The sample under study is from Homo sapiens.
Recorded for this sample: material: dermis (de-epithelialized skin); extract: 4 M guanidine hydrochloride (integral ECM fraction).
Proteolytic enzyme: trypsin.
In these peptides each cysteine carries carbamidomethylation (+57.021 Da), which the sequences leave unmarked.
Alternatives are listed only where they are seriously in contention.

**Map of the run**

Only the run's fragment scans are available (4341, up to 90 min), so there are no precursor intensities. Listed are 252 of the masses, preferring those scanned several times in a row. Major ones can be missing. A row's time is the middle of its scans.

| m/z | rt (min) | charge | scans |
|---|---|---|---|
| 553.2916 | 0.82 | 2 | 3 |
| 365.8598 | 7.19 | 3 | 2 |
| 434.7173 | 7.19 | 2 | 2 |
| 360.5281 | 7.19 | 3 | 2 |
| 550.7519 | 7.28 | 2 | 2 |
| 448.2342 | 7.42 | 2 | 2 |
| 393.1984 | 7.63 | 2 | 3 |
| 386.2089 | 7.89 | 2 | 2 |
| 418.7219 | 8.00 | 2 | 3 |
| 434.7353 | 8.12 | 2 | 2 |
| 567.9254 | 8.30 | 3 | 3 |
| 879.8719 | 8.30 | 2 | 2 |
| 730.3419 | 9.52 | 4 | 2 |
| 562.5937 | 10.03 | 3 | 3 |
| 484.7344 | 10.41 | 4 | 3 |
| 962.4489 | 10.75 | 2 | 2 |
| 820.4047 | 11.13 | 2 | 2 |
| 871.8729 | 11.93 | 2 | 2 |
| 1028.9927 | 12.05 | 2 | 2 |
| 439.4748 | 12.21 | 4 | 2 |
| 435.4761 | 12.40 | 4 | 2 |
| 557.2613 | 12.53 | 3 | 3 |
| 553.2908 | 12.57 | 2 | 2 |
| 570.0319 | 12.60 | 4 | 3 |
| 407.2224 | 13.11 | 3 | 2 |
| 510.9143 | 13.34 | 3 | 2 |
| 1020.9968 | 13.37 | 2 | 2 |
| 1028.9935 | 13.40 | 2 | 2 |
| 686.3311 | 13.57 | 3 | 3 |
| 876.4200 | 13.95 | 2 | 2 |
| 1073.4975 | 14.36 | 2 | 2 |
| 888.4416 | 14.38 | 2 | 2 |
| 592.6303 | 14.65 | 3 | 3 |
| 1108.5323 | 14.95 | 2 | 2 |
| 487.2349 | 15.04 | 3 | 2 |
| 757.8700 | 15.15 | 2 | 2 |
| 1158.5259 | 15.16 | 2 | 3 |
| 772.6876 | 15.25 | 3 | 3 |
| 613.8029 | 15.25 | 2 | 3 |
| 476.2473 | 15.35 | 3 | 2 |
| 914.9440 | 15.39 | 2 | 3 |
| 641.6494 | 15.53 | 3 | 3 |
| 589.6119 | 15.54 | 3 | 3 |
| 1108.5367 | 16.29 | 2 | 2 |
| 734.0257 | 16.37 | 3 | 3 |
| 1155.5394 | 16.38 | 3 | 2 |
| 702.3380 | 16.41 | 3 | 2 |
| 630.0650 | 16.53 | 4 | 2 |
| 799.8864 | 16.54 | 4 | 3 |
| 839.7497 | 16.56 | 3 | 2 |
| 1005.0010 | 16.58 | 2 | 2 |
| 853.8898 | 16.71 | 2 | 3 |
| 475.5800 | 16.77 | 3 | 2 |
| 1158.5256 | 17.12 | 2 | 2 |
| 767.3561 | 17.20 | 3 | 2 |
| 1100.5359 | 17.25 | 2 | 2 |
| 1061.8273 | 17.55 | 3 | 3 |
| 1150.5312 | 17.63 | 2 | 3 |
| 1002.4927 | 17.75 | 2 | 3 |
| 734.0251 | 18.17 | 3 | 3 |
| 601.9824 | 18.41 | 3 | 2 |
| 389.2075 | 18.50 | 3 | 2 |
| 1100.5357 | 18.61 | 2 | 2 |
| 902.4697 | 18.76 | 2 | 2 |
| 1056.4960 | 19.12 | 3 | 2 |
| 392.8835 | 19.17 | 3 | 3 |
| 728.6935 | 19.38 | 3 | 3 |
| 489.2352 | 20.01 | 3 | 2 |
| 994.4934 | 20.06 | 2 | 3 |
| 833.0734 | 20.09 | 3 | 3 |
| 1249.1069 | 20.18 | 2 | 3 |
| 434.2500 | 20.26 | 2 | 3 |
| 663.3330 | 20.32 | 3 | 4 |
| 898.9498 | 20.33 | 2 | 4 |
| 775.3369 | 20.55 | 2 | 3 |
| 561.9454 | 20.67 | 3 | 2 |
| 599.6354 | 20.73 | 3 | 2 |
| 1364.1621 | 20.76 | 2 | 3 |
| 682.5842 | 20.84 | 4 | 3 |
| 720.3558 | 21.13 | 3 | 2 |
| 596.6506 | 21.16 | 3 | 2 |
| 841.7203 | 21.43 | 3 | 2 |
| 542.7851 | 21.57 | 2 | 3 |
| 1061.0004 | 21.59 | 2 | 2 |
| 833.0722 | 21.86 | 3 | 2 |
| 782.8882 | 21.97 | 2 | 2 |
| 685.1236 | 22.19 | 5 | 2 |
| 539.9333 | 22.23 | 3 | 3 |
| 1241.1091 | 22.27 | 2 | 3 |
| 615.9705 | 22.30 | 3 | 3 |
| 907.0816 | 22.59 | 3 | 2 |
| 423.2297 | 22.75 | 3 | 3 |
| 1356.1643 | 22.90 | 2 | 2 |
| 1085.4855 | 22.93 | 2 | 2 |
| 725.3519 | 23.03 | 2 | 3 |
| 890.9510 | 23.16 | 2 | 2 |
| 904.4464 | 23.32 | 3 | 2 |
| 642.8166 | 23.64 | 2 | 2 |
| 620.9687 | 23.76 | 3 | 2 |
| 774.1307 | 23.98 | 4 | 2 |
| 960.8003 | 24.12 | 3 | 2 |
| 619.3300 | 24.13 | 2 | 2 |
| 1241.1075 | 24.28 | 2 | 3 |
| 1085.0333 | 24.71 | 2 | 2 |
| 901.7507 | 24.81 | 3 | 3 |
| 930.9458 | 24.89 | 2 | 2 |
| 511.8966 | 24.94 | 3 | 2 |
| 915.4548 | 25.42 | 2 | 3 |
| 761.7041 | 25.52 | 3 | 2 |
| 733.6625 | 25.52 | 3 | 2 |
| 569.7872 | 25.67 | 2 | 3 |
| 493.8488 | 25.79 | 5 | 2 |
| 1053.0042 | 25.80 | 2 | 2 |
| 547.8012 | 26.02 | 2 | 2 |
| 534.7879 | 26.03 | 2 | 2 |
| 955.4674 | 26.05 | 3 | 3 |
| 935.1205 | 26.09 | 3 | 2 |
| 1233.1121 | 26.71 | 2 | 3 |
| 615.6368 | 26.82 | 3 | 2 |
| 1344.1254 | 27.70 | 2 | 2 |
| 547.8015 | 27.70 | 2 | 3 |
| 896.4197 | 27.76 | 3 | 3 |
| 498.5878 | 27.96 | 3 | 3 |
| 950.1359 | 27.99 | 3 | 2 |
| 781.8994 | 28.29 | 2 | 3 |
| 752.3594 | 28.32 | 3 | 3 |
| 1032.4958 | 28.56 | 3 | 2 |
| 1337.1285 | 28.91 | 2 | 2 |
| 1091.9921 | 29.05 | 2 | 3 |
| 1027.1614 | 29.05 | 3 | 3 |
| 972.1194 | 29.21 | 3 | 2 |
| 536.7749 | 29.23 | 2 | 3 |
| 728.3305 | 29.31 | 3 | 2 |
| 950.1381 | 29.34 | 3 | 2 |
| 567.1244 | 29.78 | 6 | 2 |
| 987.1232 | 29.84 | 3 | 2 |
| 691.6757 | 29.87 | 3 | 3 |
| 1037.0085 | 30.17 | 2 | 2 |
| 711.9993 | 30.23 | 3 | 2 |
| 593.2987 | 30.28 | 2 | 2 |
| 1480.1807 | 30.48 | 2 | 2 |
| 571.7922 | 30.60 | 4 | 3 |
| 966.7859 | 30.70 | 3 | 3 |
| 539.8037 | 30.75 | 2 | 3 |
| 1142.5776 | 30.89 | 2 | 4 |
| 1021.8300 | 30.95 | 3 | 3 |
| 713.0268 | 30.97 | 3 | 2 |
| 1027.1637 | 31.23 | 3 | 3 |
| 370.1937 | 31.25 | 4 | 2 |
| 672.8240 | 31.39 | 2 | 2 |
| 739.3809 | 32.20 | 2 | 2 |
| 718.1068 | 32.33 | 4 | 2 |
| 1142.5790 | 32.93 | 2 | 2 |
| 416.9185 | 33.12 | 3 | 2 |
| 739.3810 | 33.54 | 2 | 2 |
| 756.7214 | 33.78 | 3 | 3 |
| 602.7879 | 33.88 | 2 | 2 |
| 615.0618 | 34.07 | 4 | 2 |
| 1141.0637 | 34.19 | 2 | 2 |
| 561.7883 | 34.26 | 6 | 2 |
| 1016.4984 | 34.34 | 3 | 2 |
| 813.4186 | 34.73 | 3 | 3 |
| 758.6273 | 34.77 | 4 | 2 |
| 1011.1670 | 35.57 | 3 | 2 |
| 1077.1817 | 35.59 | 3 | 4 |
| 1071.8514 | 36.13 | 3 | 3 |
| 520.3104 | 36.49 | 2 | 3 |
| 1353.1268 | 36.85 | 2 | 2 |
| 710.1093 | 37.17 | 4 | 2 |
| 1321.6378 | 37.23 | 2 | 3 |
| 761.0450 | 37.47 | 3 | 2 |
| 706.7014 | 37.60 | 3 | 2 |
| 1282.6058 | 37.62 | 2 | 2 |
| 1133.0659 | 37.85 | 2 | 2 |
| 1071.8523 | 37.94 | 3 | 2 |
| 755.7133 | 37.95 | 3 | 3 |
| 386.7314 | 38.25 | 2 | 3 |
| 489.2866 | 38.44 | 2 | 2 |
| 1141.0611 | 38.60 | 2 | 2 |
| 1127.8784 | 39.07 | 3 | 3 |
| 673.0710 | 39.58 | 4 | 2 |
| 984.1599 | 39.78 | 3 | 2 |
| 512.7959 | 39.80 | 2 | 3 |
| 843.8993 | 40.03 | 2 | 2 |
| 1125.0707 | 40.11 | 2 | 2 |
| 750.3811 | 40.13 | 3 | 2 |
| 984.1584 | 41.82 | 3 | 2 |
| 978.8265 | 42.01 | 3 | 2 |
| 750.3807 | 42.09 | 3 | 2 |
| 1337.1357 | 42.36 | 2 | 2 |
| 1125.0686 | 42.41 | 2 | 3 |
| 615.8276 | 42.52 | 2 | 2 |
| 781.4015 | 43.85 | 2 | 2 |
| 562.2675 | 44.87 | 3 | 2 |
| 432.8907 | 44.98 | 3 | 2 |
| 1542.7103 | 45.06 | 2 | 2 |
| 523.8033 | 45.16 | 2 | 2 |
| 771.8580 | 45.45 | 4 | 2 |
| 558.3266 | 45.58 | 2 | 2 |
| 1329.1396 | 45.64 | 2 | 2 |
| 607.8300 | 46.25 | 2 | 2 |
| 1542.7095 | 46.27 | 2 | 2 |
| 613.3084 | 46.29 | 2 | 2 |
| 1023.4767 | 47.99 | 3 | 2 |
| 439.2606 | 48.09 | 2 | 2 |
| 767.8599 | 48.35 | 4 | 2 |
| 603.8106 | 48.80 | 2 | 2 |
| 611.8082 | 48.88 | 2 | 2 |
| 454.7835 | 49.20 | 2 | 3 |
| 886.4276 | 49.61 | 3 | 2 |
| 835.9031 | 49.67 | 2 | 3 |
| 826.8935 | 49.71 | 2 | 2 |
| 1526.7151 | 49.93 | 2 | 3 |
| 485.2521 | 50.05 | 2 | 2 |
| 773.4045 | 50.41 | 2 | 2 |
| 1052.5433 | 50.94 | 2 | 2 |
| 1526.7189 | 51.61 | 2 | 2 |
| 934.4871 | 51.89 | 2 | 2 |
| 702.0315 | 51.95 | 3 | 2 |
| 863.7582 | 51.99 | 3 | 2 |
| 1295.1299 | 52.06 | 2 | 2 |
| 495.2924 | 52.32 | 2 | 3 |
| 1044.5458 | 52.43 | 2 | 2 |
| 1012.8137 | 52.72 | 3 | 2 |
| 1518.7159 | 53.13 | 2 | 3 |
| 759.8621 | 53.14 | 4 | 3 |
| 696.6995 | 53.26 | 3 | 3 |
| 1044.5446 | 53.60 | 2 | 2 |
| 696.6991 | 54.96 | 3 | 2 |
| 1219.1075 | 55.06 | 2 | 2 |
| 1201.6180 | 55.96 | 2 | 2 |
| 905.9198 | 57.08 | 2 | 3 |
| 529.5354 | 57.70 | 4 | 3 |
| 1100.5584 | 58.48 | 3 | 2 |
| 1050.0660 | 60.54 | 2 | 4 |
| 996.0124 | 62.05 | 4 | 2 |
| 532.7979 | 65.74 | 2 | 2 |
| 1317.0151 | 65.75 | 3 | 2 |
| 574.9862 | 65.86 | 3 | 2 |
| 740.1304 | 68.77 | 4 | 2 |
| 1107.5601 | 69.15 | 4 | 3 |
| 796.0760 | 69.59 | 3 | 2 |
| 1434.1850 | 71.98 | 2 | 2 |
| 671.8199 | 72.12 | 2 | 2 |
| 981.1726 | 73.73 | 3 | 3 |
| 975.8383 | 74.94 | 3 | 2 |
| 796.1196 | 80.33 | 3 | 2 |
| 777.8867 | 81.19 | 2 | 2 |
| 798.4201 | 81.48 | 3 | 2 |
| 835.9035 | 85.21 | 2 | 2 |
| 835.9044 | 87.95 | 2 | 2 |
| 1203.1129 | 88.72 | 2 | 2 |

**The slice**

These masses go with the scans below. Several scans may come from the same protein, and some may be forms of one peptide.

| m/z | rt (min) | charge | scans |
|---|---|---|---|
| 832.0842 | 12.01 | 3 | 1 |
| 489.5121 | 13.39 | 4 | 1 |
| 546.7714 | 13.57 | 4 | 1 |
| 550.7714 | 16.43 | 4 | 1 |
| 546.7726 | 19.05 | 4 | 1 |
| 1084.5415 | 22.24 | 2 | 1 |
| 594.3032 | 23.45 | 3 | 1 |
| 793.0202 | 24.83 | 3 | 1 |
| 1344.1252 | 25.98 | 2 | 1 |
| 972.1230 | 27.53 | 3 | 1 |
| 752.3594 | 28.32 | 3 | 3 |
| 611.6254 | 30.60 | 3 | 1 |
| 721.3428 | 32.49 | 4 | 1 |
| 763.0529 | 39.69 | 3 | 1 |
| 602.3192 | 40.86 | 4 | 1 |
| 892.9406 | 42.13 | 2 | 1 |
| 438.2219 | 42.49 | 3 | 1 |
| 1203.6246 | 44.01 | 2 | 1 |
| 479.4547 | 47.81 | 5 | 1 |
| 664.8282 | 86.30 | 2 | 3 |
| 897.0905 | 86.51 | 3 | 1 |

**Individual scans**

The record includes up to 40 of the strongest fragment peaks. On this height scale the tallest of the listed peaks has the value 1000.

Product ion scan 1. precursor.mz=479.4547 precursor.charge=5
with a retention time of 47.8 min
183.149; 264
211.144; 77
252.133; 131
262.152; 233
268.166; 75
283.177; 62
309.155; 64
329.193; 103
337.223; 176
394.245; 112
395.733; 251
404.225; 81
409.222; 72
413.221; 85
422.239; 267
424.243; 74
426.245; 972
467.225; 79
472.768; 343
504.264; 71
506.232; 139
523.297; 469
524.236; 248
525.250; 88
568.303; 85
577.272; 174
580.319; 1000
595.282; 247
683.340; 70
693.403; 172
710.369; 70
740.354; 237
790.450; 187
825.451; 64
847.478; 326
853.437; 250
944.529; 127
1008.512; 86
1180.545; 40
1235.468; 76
Labelled peaks: internal LP-CO = 183.149; internal LP = 211.144; b3 = 252.133; y5++ = 262.152; internal GLP = 268.166; internal PGK = 283.177; b4 = 309.155; y3 = 329.193; y8++ = 395.733; y4-NH3 = 409.222; internal PGPIG = 422.239; y9++ = 424.243; y4 = 426.245; b6 = 467.225; y10++ = 472.768; b7-H2O = 506.232; y5 = 523.297; b13++ = 525.250; b8-H2O = 577.272; y6 = 580.319; b8 = 595.282; y7 = 693.403; y8 = 790.450; y9 = 847.478; y10 = 944.529
Possible peptides:
- GPPGSAGAPGKDGLN(+0.98)GLPGPIGPPGPR as its M+2 isotope (90%)

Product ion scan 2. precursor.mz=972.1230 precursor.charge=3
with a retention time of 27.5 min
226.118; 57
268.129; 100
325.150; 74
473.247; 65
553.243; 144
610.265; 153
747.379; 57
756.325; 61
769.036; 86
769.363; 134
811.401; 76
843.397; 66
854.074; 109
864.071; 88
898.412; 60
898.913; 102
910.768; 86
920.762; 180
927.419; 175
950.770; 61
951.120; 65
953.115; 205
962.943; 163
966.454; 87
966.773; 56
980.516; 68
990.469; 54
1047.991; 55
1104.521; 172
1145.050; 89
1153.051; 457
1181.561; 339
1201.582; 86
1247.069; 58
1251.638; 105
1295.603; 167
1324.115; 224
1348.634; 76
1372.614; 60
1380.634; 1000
Labelled peaks: internal AGP = 226.118; b3 = 268.129; b4 = 325.150; y5 = 473.247; b6 = 553.243; b7 = 610.265; y9 = 843.397; y19++ = 898.913; y30+++ = 920.762; y20++ = 927.419; y31+++ = 953.115; y21++ = 962.943; p-NH3+++ = 966.454; b11 = 990.469; y23++ = 1047.991; y24++ = 1104.521; y25++ = 1153.051; y26++ = 1181.561; y27++ = 1247.069; y28++ = 1295.603; y29++ = 1324.115; y30++ = 1380.634
Possible peptides:
- GPP(+15.99)GPMGPP(+15.99)GLAGPP(+15.99)GESGREGAP(+15.99)GAEGSPGR (35%)

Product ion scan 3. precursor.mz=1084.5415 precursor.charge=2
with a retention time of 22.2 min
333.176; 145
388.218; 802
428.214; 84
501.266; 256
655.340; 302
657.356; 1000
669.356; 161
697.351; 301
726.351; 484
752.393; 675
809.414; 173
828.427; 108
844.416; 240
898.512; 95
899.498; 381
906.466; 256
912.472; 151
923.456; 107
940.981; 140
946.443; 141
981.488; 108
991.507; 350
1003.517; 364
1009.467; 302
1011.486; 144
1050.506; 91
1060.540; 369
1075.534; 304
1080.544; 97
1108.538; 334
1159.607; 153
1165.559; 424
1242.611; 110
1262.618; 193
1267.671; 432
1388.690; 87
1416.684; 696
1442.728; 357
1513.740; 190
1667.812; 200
Labelled peaks: y3 = 333.176; y5 = 501.266; y7 = 655.340; b8 = 726.351; y8 = 752.393; y9 = 809.414; y18++ = 828.427; y10 = 906.466; y20++ = 912.472; y21++ = 940.981; y22++ = 991.507; y11 = 1003.517; b11 = 1009.467; b23++ = 1011.486; y12 = 1060.540; p-H2O++ = 1075.534; a12 = 1080.544; b12 = 1108.538; y13 = 1159.607; b13 = 1165.559; b14 = 1262.618; a16 = 1388.690; b16 = 1416.684; y16 = 1442.728; b17 = 1513.740; b19 = 1667.812
Possible peptides:
- GETGPAGRPGEVGPPGPPGPAGEK (99%)

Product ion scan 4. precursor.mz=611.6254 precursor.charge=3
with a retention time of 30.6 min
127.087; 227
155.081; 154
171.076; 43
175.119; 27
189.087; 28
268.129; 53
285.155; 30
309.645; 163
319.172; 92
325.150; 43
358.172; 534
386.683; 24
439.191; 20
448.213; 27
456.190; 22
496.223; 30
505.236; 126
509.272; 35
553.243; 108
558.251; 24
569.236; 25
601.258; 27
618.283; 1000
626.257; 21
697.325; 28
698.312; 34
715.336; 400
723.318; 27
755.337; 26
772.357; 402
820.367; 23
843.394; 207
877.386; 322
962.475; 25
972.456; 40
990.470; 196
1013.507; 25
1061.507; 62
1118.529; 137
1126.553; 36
Labelled peaks: a2 = 127.087; b2 = 155.081; internal P(+15.99)G = 171.076; y1 = 175.119; b3 = 268.129; y6++ = 309.645; y3 = 319.172; b4 = 325.150; y7++ = 358.172; y8++ = 386.683; y4 = 448.213; internal P(+15.99)GPMG = 456.190; internal PP(+15.99)GPM = 496.223; y5 = 505.236; internal PP(+15.99)GLAG = 509.272; b6 = 553.243; y6-NH3 = 601.258; y6 = 618.283; y7-H2O = 697.325; y7-NH3 = 698.312; y7 = 715.336; y8-NH3 = 755.337; y8 = 772.357; b9 = 820.367; y9 = 843.394; b10 = 877.386; a11 = 962.475; b11-H2O = 972.456; b11 = 990.470; y11 = 1013.507; b12 = 1061.507; b13 = 1118.529; y12 = 1126.553
Possible peptides:
- GPP(+15.99)GPMGPP(+15.99)GLAGPP(+15.99)GESGR (50%)
- GPP(+15.99)GP(+15.99)MGPPGLAGPP(+15.99)GESGR (10%)
- GPP(+15.99)GPM(+15.99)GPPGLAGPP(+15.99)GESGR (5%)

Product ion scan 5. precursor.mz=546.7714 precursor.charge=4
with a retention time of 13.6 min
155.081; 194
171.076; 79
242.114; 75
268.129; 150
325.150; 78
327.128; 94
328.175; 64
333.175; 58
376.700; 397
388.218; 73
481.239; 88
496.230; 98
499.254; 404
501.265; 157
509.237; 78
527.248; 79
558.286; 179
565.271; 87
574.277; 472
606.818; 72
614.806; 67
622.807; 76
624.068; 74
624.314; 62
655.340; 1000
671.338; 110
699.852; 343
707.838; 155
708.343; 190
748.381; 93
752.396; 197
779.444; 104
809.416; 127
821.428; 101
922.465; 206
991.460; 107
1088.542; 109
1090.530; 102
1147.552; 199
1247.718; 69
Labelled peaks: internal GP = 155.081; internal P(+15.99)G = 171.076; internal GPP(+15.99) = 268.129; internal GPP(+15.99)G = 325.150; b4-H2O = 327.128; y7++ = 328.175; y3 = 333.175; y8++ = 376.700; b11-H2O++ = 496.230; y5 = 501.265; internal PGPAGE = 509.237; y6 = 558.286; b13-H2O++ = 574.277; b14-H2O++ = 622.807; y7 = 655.340; b16-H2O++ = 707.838; b8-H2O = 708.343; y8 = 752.396; y9 = 809.416; y10 = 922.465; b11-H2O = 991.460; b12-H2O = 1090.530; b13-H2O = 1147.552
Possible peptides:
- GETGPAGRPGEVGPP(+15.99)GPPGPAGEK (35%)

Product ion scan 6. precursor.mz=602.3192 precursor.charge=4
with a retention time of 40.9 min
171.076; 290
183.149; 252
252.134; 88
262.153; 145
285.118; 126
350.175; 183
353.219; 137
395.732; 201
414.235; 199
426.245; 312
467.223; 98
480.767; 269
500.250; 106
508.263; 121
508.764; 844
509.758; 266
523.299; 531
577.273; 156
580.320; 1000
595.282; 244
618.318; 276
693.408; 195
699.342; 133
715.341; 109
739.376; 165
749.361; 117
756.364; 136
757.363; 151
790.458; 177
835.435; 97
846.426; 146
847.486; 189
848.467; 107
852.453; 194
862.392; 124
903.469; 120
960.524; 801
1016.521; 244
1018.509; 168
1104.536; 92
Labelled peaks: internal P(+15.99)G = 171.076; b3 = 252.134; y5++ = 262.153; y8++ = 395.732; internal KDGL = 414.235; y4 = 426.245; b6 = 467.223; y10++ = 480.767; y5 = 523.299; b8-H2O = 577.273; y6 = 580.320; b8 = 595.282; y7 = 693.408; b10 = 749.361; y8 = 790.458; y9 = 847.486; y10 = 960.524
Possible peptides:
- GPPGSAGAPGKDGLNGLP(+15.99)GPIGPPGPR (40%)

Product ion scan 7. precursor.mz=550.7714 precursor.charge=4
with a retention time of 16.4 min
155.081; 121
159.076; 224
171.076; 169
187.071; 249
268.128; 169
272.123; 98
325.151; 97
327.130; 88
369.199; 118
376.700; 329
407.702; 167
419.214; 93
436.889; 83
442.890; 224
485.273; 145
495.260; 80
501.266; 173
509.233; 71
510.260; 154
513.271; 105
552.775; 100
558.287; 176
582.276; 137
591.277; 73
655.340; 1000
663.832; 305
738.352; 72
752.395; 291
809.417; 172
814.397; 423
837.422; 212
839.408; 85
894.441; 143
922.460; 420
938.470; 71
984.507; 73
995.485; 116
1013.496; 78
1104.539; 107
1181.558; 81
Labelled peaks: internal GP = 155.081; a2 = 159.076; internal P(+15.99)G = 171.076; b2 = 187.071; internal GPP(+15.99) = 268.128; internal GPP(+15.99)G = 325.151; b4-H2O = 327.130; y8++ = 376.700; y5 = 501.266; internal PGPAGE = 509.233; y11++ = 510.260; y6 = 558.287; b13-H2O++ = 582.276; b13++ = 591.277; y7 = 655.340; y8 = 752.395; y9 = 809.417; b9 = 839.408; y10 = 922.460; b13 = 1181.558
Possible peptides:
- GETGPAGRP(+15.99)GEVGPP(+15.99)GPPGPAGEK (35%)

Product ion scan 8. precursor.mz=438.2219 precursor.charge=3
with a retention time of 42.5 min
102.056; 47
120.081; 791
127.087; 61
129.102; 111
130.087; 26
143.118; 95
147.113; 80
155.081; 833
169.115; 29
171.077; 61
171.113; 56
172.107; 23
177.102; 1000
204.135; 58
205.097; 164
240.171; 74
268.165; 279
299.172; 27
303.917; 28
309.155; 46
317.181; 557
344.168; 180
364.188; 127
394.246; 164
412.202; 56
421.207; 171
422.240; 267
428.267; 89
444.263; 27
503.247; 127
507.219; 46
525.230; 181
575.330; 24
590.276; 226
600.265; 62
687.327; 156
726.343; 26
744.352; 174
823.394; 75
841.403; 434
Labelled peaks: imm(E) = 102.056; imm(F) = 120.081; internal PG-CO = 127.087; y1-H2O = 129.102; y1-NH3 = 130.087; internal GL-CO = 143.118; y1 = 147.113; internal PG = 155.081; internal P(+15.99)G = 171.077; internal GL = 171.113; a2 = 177.102; y2 = 204.135; b2 = 205.097; internal PGL = 268.165; y3-H2O = 299.172; y3 = 317.181; y7++ = 344.168; y9-H2O++ = 412.202; y9++ = 421.207; internal PGLPG = 422.240; y5 = 503.247; internal PGPSGE = 525.230; y6 = 590.276; y7 = 687.327; y8-H2O = 726.343; y8 = 744.352; y9-H2O = 823.394; y9 = 841.403
Possible peptides:
- GFPGLPGPSGEP(+15.99)GK (90%)

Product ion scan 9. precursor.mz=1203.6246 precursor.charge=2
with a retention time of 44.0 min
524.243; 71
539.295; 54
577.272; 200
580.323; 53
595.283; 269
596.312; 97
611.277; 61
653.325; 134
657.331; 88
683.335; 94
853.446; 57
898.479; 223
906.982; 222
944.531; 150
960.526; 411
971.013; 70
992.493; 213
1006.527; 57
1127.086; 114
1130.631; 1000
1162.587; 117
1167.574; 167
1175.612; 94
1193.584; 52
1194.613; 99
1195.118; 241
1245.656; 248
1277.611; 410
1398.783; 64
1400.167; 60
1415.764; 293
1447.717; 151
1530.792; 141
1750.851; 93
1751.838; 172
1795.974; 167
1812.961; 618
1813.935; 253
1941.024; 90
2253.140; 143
Labelled peaks: b7 = 524.243; y5 = 539.295; b8-H2O = 577.272; b8 = 595.283; y6 = 596.312; y10 = 960.526; b12 = 992.493; y12 = 1130.631; b14 = 1162.587; p-H2O++ = 1194.613; p-NH3++ = 1195.118
Possible peptides:
- GPPGSAGAPGKDGLNGLPGPIGPP(+15.99)GPR (35%)

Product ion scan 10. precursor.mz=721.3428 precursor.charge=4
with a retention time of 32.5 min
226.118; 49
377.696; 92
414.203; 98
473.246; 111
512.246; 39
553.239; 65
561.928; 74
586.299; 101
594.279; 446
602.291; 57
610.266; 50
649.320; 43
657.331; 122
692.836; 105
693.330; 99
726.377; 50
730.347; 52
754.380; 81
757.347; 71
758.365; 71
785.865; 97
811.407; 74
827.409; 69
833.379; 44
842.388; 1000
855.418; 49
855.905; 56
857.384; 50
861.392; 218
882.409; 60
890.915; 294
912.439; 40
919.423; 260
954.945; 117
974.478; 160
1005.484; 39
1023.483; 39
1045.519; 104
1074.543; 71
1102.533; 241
Labelled peaks: internal AGP = 226.118; y9++ = 414.203; y5 = 473.246; b6 = 553.239; y18+++ = 561.928; y19+++ = 594.279; y6 = 602.291; b7 = 610.266; y14++ = 649.320; y15++ = 692.836; y8 = 730.347; y16++ = 757.347; y25+++ = 758.365; y17++ = 785.865; y9 = 827.409; y18-H2O++ = 833.379; y18++ = 842.388; b10 = 861.392; y19-NH3++ = 882.409; y19++ = 890.915; y20++ = 919.423; y21++ = 954.945; b11 = 974.478; b12 = 1045.519; a13 = 1074.543; b13 = 1102.533
Possible peptides:
- GPP(+15.99)GPMGPPGLAGPP(+15.99)GESGREGAPGAEGSPGR (30%)

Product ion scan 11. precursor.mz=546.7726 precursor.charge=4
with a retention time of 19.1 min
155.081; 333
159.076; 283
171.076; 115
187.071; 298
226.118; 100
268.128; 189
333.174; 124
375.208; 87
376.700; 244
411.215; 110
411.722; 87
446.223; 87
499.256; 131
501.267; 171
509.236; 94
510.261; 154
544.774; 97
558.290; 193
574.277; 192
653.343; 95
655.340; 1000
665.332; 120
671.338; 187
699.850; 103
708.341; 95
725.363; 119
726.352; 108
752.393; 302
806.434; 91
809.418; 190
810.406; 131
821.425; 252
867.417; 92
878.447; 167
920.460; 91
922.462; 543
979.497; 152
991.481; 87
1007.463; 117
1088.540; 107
Labelled peaks: internal GP = 155.081; a2 = 159.076; internal P(+15.99)G = 171.076; b2 = 187.071; internal GPA = 226.118; internal GPP(+15.99) = 268.128; y3 = 333.174; y8++ = 376.700; y5 = 501.267; internal PGPAGE = 509.236; y11++ = 510.261; y6 = 558.290; b13-H2O++ = 574.277; y7 = 655.340; b8-H2O = 708.341; b8 = 726.352; y8 = 752.393; y9 = 809.418; y10 = 922.462
Possible peptides:
- GETGPAGRPGEVGPP(+15.99)GPPGPAGEK (40%)

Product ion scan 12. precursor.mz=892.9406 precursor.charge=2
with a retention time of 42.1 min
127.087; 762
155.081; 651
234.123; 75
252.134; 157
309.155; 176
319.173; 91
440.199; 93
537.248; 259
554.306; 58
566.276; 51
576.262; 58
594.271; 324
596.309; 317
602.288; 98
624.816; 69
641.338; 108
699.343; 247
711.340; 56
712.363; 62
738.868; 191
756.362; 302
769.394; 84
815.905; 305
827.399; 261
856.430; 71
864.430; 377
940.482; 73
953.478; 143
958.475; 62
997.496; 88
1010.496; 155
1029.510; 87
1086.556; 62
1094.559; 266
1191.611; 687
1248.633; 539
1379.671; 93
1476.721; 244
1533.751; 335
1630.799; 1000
Labelled peaks: a2 = 127.087; b2 = 155.081; b3-H2O = 234.123; b3 = 252.134; b4 = 309.155; y3 = 319.173; internal PGPMG = 440.199; b6 = 537.248; a7 = 566.276; b7-H2O = 576.262; b7 = 594.271; y13++ = 596.309; y6 = 602.288; y14++ = 624.816; y7 = 699.343; y16++ = 738.868; y8 = 756.362; y18++ = 815.905; y9 = 827.399; y19++ = 864.430; y10 = 940.482; b11 = 958.475; y11 = 997.496; b12 = 1029.510; y12 = 1094.559; y13 = 1191.611; y14 = 1248.633; y15 = 1379.671; y16 = 1476.721; y17 = 1533.751; y18 = 1630.799
Possible peptides:
- GPPGPMGPPGLAGPPGESGR (99%)

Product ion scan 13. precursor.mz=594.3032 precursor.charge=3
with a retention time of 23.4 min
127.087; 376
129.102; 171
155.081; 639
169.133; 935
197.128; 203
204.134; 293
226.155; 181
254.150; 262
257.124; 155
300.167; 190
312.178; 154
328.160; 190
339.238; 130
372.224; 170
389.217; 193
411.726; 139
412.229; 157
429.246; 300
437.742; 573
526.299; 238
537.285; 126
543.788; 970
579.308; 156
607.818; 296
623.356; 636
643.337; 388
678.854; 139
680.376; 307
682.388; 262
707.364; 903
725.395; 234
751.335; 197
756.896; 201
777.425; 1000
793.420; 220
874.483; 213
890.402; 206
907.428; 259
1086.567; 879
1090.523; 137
Labelled peaks: a2 = 129.102; y2 = 204.134; a3 = 226.155; b3 = 254.150; y7++ = 312.178; y4 = 372.224; y9++ = 389.217; y5 = 429.246; y10++ = 437.742; y6 = 526.299; y7 = 623.356; y8 = 680.376; y9 = 777.425; y10 = 874.483; b11-NH3 = 890.402; b11 = 907.428
Possible peptides:
- VGPP(+15.99)GPSGNAGPPGPPGPAGK (35%)

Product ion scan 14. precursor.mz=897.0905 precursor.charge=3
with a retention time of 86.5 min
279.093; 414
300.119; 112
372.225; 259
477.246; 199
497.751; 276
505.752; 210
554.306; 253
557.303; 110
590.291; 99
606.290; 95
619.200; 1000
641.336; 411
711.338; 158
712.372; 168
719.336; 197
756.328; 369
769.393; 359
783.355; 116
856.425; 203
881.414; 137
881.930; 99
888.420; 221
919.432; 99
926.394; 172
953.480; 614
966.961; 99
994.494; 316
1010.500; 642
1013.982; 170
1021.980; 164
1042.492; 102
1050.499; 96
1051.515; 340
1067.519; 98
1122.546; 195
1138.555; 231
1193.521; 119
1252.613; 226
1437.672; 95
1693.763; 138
Labelled peaks: none made
Possible peptides: unassigned

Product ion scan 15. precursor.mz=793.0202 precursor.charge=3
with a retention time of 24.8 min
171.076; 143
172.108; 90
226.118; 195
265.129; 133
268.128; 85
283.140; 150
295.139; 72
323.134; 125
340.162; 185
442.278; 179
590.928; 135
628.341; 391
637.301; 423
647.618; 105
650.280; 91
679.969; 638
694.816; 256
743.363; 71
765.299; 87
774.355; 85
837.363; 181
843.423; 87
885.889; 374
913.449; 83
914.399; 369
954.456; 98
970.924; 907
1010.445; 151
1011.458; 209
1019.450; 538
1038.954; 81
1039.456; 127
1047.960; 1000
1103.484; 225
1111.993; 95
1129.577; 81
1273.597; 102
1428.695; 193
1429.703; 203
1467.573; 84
Labelled peaks: internal P(+15.99)G = 171.076; internal PQ = 226.118; b3-H2O = 265.129; internal GPP(+15.99) = 268.128; b3 = 283.140; b4-NH3 = 323.134; b4 = 340.162; y4 = 442.278; y6 = 628.341; y12++ = 637.301; y13++ = 694.816; y7 = 743.363; y16++ = 837.363; y17++ = 885.889; y18++ = 914.399; y19++ = 970.924; y20-H2O++ = 1010.445; y20++ = 1019.450; y21-H2O++ = 1038.954; y21-NH3++ = 1039.456; y21++ = 1047.960; y22-NH3++ = 1103.484; y22++ = 1111.993; y12 = 1273.597
Possible peptides:
- GPQGPP(+15.99)GPP(+15.99)GDDGMRGEDGEIGPR (75%)

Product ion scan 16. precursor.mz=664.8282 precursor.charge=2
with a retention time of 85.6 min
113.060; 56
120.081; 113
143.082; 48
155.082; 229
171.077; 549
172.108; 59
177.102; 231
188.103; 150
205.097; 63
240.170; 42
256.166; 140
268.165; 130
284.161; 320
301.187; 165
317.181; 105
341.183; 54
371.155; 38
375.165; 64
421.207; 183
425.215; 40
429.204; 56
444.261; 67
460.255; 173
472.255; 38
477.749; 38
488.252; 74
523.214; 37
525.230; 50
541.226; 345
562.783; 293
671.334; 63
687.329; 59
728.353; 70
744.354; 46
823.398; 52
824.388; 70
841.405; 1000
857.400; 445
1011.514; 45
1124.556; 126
Labelled peaks: imm(F) = 120.081; internal P(+15.99)G-CO = 143.082; internal GP = 155.082; internal P(+15.99)G = 171.077; a2 = 177.102; b2 = 205.097; y3-NH3 = 284.161; y3 = 301.187; internal GLP(+15.99)G = 341.183; internal PSGE = 371.155; b4 = 375.165; y9++ = 421.207; a5 = 460.255; y10++ = 477.749; b5 = 488.252; internal PSGEPG = 525.230; internal P(+15.99)GPSGE = 541.226; y12++ = 562.783; y7 = 671.334; y8 = 728.353; y9-H2O = 823.398; b9-H2O = 824.388; y9 = 841.405; y11 = 1011.514; y12 = 1124.556
Possible peptides:
- GFP(+15.99)GLP(+15.99)GPSGEPGK (45%)
- GFP(+15.99)GLPGPSGEP(+15.99)GK (25%)
- GFP(+15.99)GLPGP(+15.99)SGEPGK (5%)

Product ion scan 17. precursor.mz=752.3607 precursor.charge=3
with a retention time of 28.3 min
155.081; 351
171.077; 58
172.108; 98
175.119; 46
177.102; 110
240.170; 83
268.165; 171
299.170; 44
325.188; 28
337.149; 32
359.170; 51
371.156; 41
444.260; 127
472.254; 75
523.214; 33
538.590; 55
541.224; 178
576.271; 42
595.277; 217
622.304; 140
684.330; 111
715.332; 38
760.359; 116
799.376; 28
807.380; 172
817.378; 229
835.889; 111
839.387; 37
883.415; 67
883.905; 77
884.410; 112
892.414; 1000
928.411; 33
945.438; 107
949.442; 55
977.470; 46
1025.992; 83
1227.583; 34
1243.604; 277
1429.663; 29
Labelled peaks: internal PG = 155.081; internal P(+15.99)G = 171.077; y1 = 175.119; a2 = 177.102; internal PGL = 268.165; internal P(+15.99)GK = 299.170; b4 = 359.170; internal PSGE = 371.156; a5 = 444.260; b5 = 472.254; internal P(+15.99)GPSGE = 541.224; y6 = 576.271; y13++ = 622.304; y22+++ = 684.330; y15++ = 715.332; y8 = 760.359; y9-H2O = 799.376; y17++ = 807.380; y9 = 817.378; y18++ = 835.889; y19-NH3++ = 883.905; y19-NH3++ iso1 = 884.410; y19++ = 892.414; y10-NH3 = 928.411; y10 = 945.438; y21++ = 977.470; y22++ = 1025.992; y13 = 1243.604; y15 = 1429.663
Possible peptides:
- GFPGLP(+15.99)GPSGEP(+15.99)GKQGPSGASGER (75%)

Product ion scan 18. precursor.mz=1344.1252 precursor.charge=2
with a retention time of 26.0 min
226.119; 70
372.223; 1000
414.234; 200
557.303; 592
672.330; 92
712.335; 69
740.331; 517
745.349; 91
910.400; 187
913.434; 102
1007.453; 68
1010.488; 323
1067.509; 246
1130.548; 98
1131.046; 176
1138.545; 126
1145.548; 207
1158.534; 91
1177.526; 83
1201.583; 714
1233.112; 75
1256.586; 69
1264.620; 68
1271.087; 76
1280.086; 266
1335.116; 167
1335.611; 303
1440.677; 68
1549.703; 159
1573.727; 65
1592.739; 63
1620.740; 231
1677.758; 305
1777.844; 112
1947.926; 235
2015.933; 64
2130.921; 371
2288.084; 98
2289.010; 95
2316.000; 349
Labelled peaks: b3 = 226.119; y4 = 372.223; y6 = 557.303; y7 = 672.330; a8 = 712.335; b8 = 740.331; b10 = 910.400; y10 = 913.434; b11 = 1007.453; y11 = 1010.488; y12 = 1067.509; y13 = 1138.545; y25++ = 1145.548; b13 = 1177.526; y28++ = 1280.086; p-H2O++ = 1335.116; p-NH3++ = 1335.611; b17 = 1549.703; a18 = 1592.739; b18 = 1620.740; b19 = 1677.758; y20 = 1777.844; y22 = 1947.926; b23 = 2015.933
Possible peptides:
- GAPGDRGEP(+15.99)GPP(+15.99)GPAGFAGPP(+15.99)GADGQPGAK (70%)

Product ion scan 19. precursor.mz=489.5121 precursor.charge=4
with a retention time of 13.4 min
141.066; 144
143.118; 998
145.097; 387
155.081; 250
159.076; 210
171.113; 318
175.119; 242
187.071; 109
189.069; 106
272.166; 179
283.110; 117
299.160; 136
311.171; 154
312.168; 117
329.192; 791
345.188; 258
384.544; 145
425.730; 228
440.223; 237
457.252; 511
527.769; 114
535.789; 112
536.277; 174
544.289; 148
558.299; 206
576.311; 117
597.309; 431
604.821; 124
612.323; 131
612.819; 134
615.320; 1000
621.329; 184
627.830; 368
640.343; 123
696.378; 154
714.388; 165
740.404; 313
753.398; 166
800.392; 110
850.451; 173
Labelled peaks: none made
Possible peptides: no reliable match

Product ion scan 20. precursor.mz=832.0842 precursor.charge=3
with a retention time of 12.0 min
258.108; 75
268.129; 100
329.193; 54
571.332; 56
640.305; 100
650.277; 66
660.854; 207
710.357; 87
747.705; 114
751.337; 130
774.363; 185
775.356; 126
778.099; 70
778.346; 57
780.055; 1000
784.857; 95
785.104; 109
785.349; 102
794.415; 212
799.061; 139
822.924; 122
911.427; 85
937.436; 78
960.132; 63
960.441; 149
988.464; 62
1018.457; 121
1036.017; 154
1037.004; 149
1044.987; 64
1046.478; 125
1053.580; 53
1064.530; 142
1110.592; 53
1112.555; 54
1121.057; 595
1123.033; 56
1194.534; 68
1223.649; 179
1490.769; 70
Labelled peaks: internal GPP(+15.99) = 268.129; y3 = 329.193; y6 = 571.332; y14++ = 660.854; y25+++ = 747.705; y26+++ = 780.055; y17++ = 794.415; y27+++ = 799.061; y18++ = 822.924; y23++ = 1036.017; y11 = 1053.580; y24++ = 1064.530; y12 = 1110.592; y25++ = 1121.057; y13 = 1223.649; y16 = 1490.769
Possible peptides:
- VGPP(+15.99)GPSGNAGPP(+15.99)GPP(+15.99)GPAGKEGGKGPR (40%)

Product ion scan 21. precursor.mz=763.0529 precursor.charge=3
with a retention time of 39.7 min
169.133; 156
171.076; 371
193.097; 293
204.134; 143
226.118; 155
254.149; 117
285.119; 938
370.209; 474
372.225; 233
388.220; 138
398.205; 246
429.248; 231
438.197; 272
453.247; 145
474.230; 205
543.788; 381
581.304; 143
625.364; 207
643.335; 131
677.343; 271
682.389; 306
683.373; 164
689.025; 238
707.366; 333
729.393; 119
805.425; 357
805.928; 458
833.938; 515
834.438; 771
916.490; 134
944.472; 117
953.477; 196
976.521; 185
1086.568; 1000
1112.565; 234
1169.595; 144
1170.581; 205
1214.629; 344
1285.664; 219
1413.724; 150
Labelled peaks: y7 = 729.393; y12 = 1170.581
Possible peptides:
- TGPP(+15.99)GPGGVVGPQGPTGETGPIGER (20%)
- TGPPGP(+15.99)GGVVGPQGPTGETGPIGER (20%)

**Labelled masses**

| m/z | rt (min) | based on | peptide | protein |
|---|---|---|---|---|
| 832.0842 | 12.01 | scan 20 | VGPP(+15.99)GPSGNAGPP(+15.99)GPP(+15.99)GPAGKEGGKGPR (only a guess) | COL1A1, if the peptide is right |
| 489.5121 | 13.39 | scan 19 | no label | - |
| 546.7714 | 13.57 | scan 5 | GETGPAGRPGEVGPP(+15.99)GPPGPAGEK (only a guess) | COL1A1, if the peptide is right |
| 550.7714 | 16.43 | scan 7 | GETGPAGRP(+15.99)GEVGPP(+15.99)GPPGPAGEK (only a guess) | COL1A1, if the peptide is right |
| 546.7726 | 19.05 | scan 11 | GETGPAGRPGEVGPP(+15.99)GPPGPAGEK (only a guess) | COL1A1, if the peptide is right |
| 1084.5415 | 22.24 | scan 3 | GETGPAGRPGEVGPPGPPGPAGEK | COL1A1 |
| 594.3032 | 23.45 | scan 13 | VGPP(+15.99)GPSGNAGPPGPPGPAGK (only a guess) | COL1A1, if the peptide is right |
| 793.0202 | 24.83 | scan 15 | GPQGPP(+15.99)GPP(+15.99)GDDGMRGEDGEIGPR (uncertain) | COL11A1, if the peptide is right |
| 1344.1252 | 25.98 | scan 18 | GAPGDRGEP(+15.99)GPP(+15.99)GPAGFAGPP(+15.99)GADGQPGAK (uncertain) | COL1A1, if the peptide is right |
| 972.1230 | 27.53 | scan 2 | GPP(+15.99)GPMGPP(+15.99)GLAGPP(+15.99)GESGREGAP(+15.99)GAEGSPGR (only a guess) | COL1A1, if the peptide is right |
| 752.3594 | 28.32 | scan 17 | GFPGLP(+15.99)GPSGEP(+15.99)GKQGPSGASGER (uncertain) | COL1A1, if the peptide is right |
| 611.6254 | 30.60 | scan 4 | GPP(+15.99)GPMGPP(+15.99)GLAGPP(+15.99)GESGR (uncertain) | COL1A1, if the peptide is right |
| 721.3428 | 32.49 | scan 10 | GPP(+15.99)GPMGPPGLAGPP(+15.99)GESGREGAPGAEGSPGR (only a guess) | COL1A1, if the peptide is right |
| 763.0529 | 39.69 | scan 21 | TGPP(+15.99)GPGGVVGPQGPTGETGPIGER (only a guess) | COL11A1, if the peptide is right |
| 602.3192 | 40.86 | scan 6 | GPPGSAGAPGKDGLNGLP(+15.99)GPIGPPGPR (only a guess) | COL1A1, if the peptide is right |
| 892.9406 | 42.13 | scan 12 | GPPGPMGPPGLAGPPGESGR | COL1A1 |
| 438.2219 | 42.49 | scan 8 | GFPGLPGPSGEP(+15.99)GK | COL1A1 (or a close relative) |
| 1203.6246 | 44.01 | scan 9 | GPPGSAGAPGKDGLNGLPGPIGPP(+15.99)GPR (only a guess) | COL1A1, if the peptide is right |
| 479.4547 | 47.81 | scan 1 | GPPGSAGAPGKDGLN(+0.98)GLPGPIGPPGPR as its M+2 isotope | COL1A1 |
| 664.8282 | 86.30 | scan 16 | GFP(+15.99)GLP(+15.99)GPSGEPGK (only a guess) | COL1A1 (or a close relative), if the peptide is right |
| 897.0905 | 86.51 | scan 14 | no label | - |

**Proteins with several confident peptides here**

- Scans 1, 3, 8 and 12: 4 peptides of Collagen alpha-1(I) chain (COL1A1, P02452). These scans cover residues 911-934, 971-984, 995-1014 and 1142-1168 of its 1464 residues. 1 of the peptides could also come from a close relative. Scans 2, 4, 5, 6, 7, 9, 10, 11, 13, 16, 17, 18 and 20 may belong here too.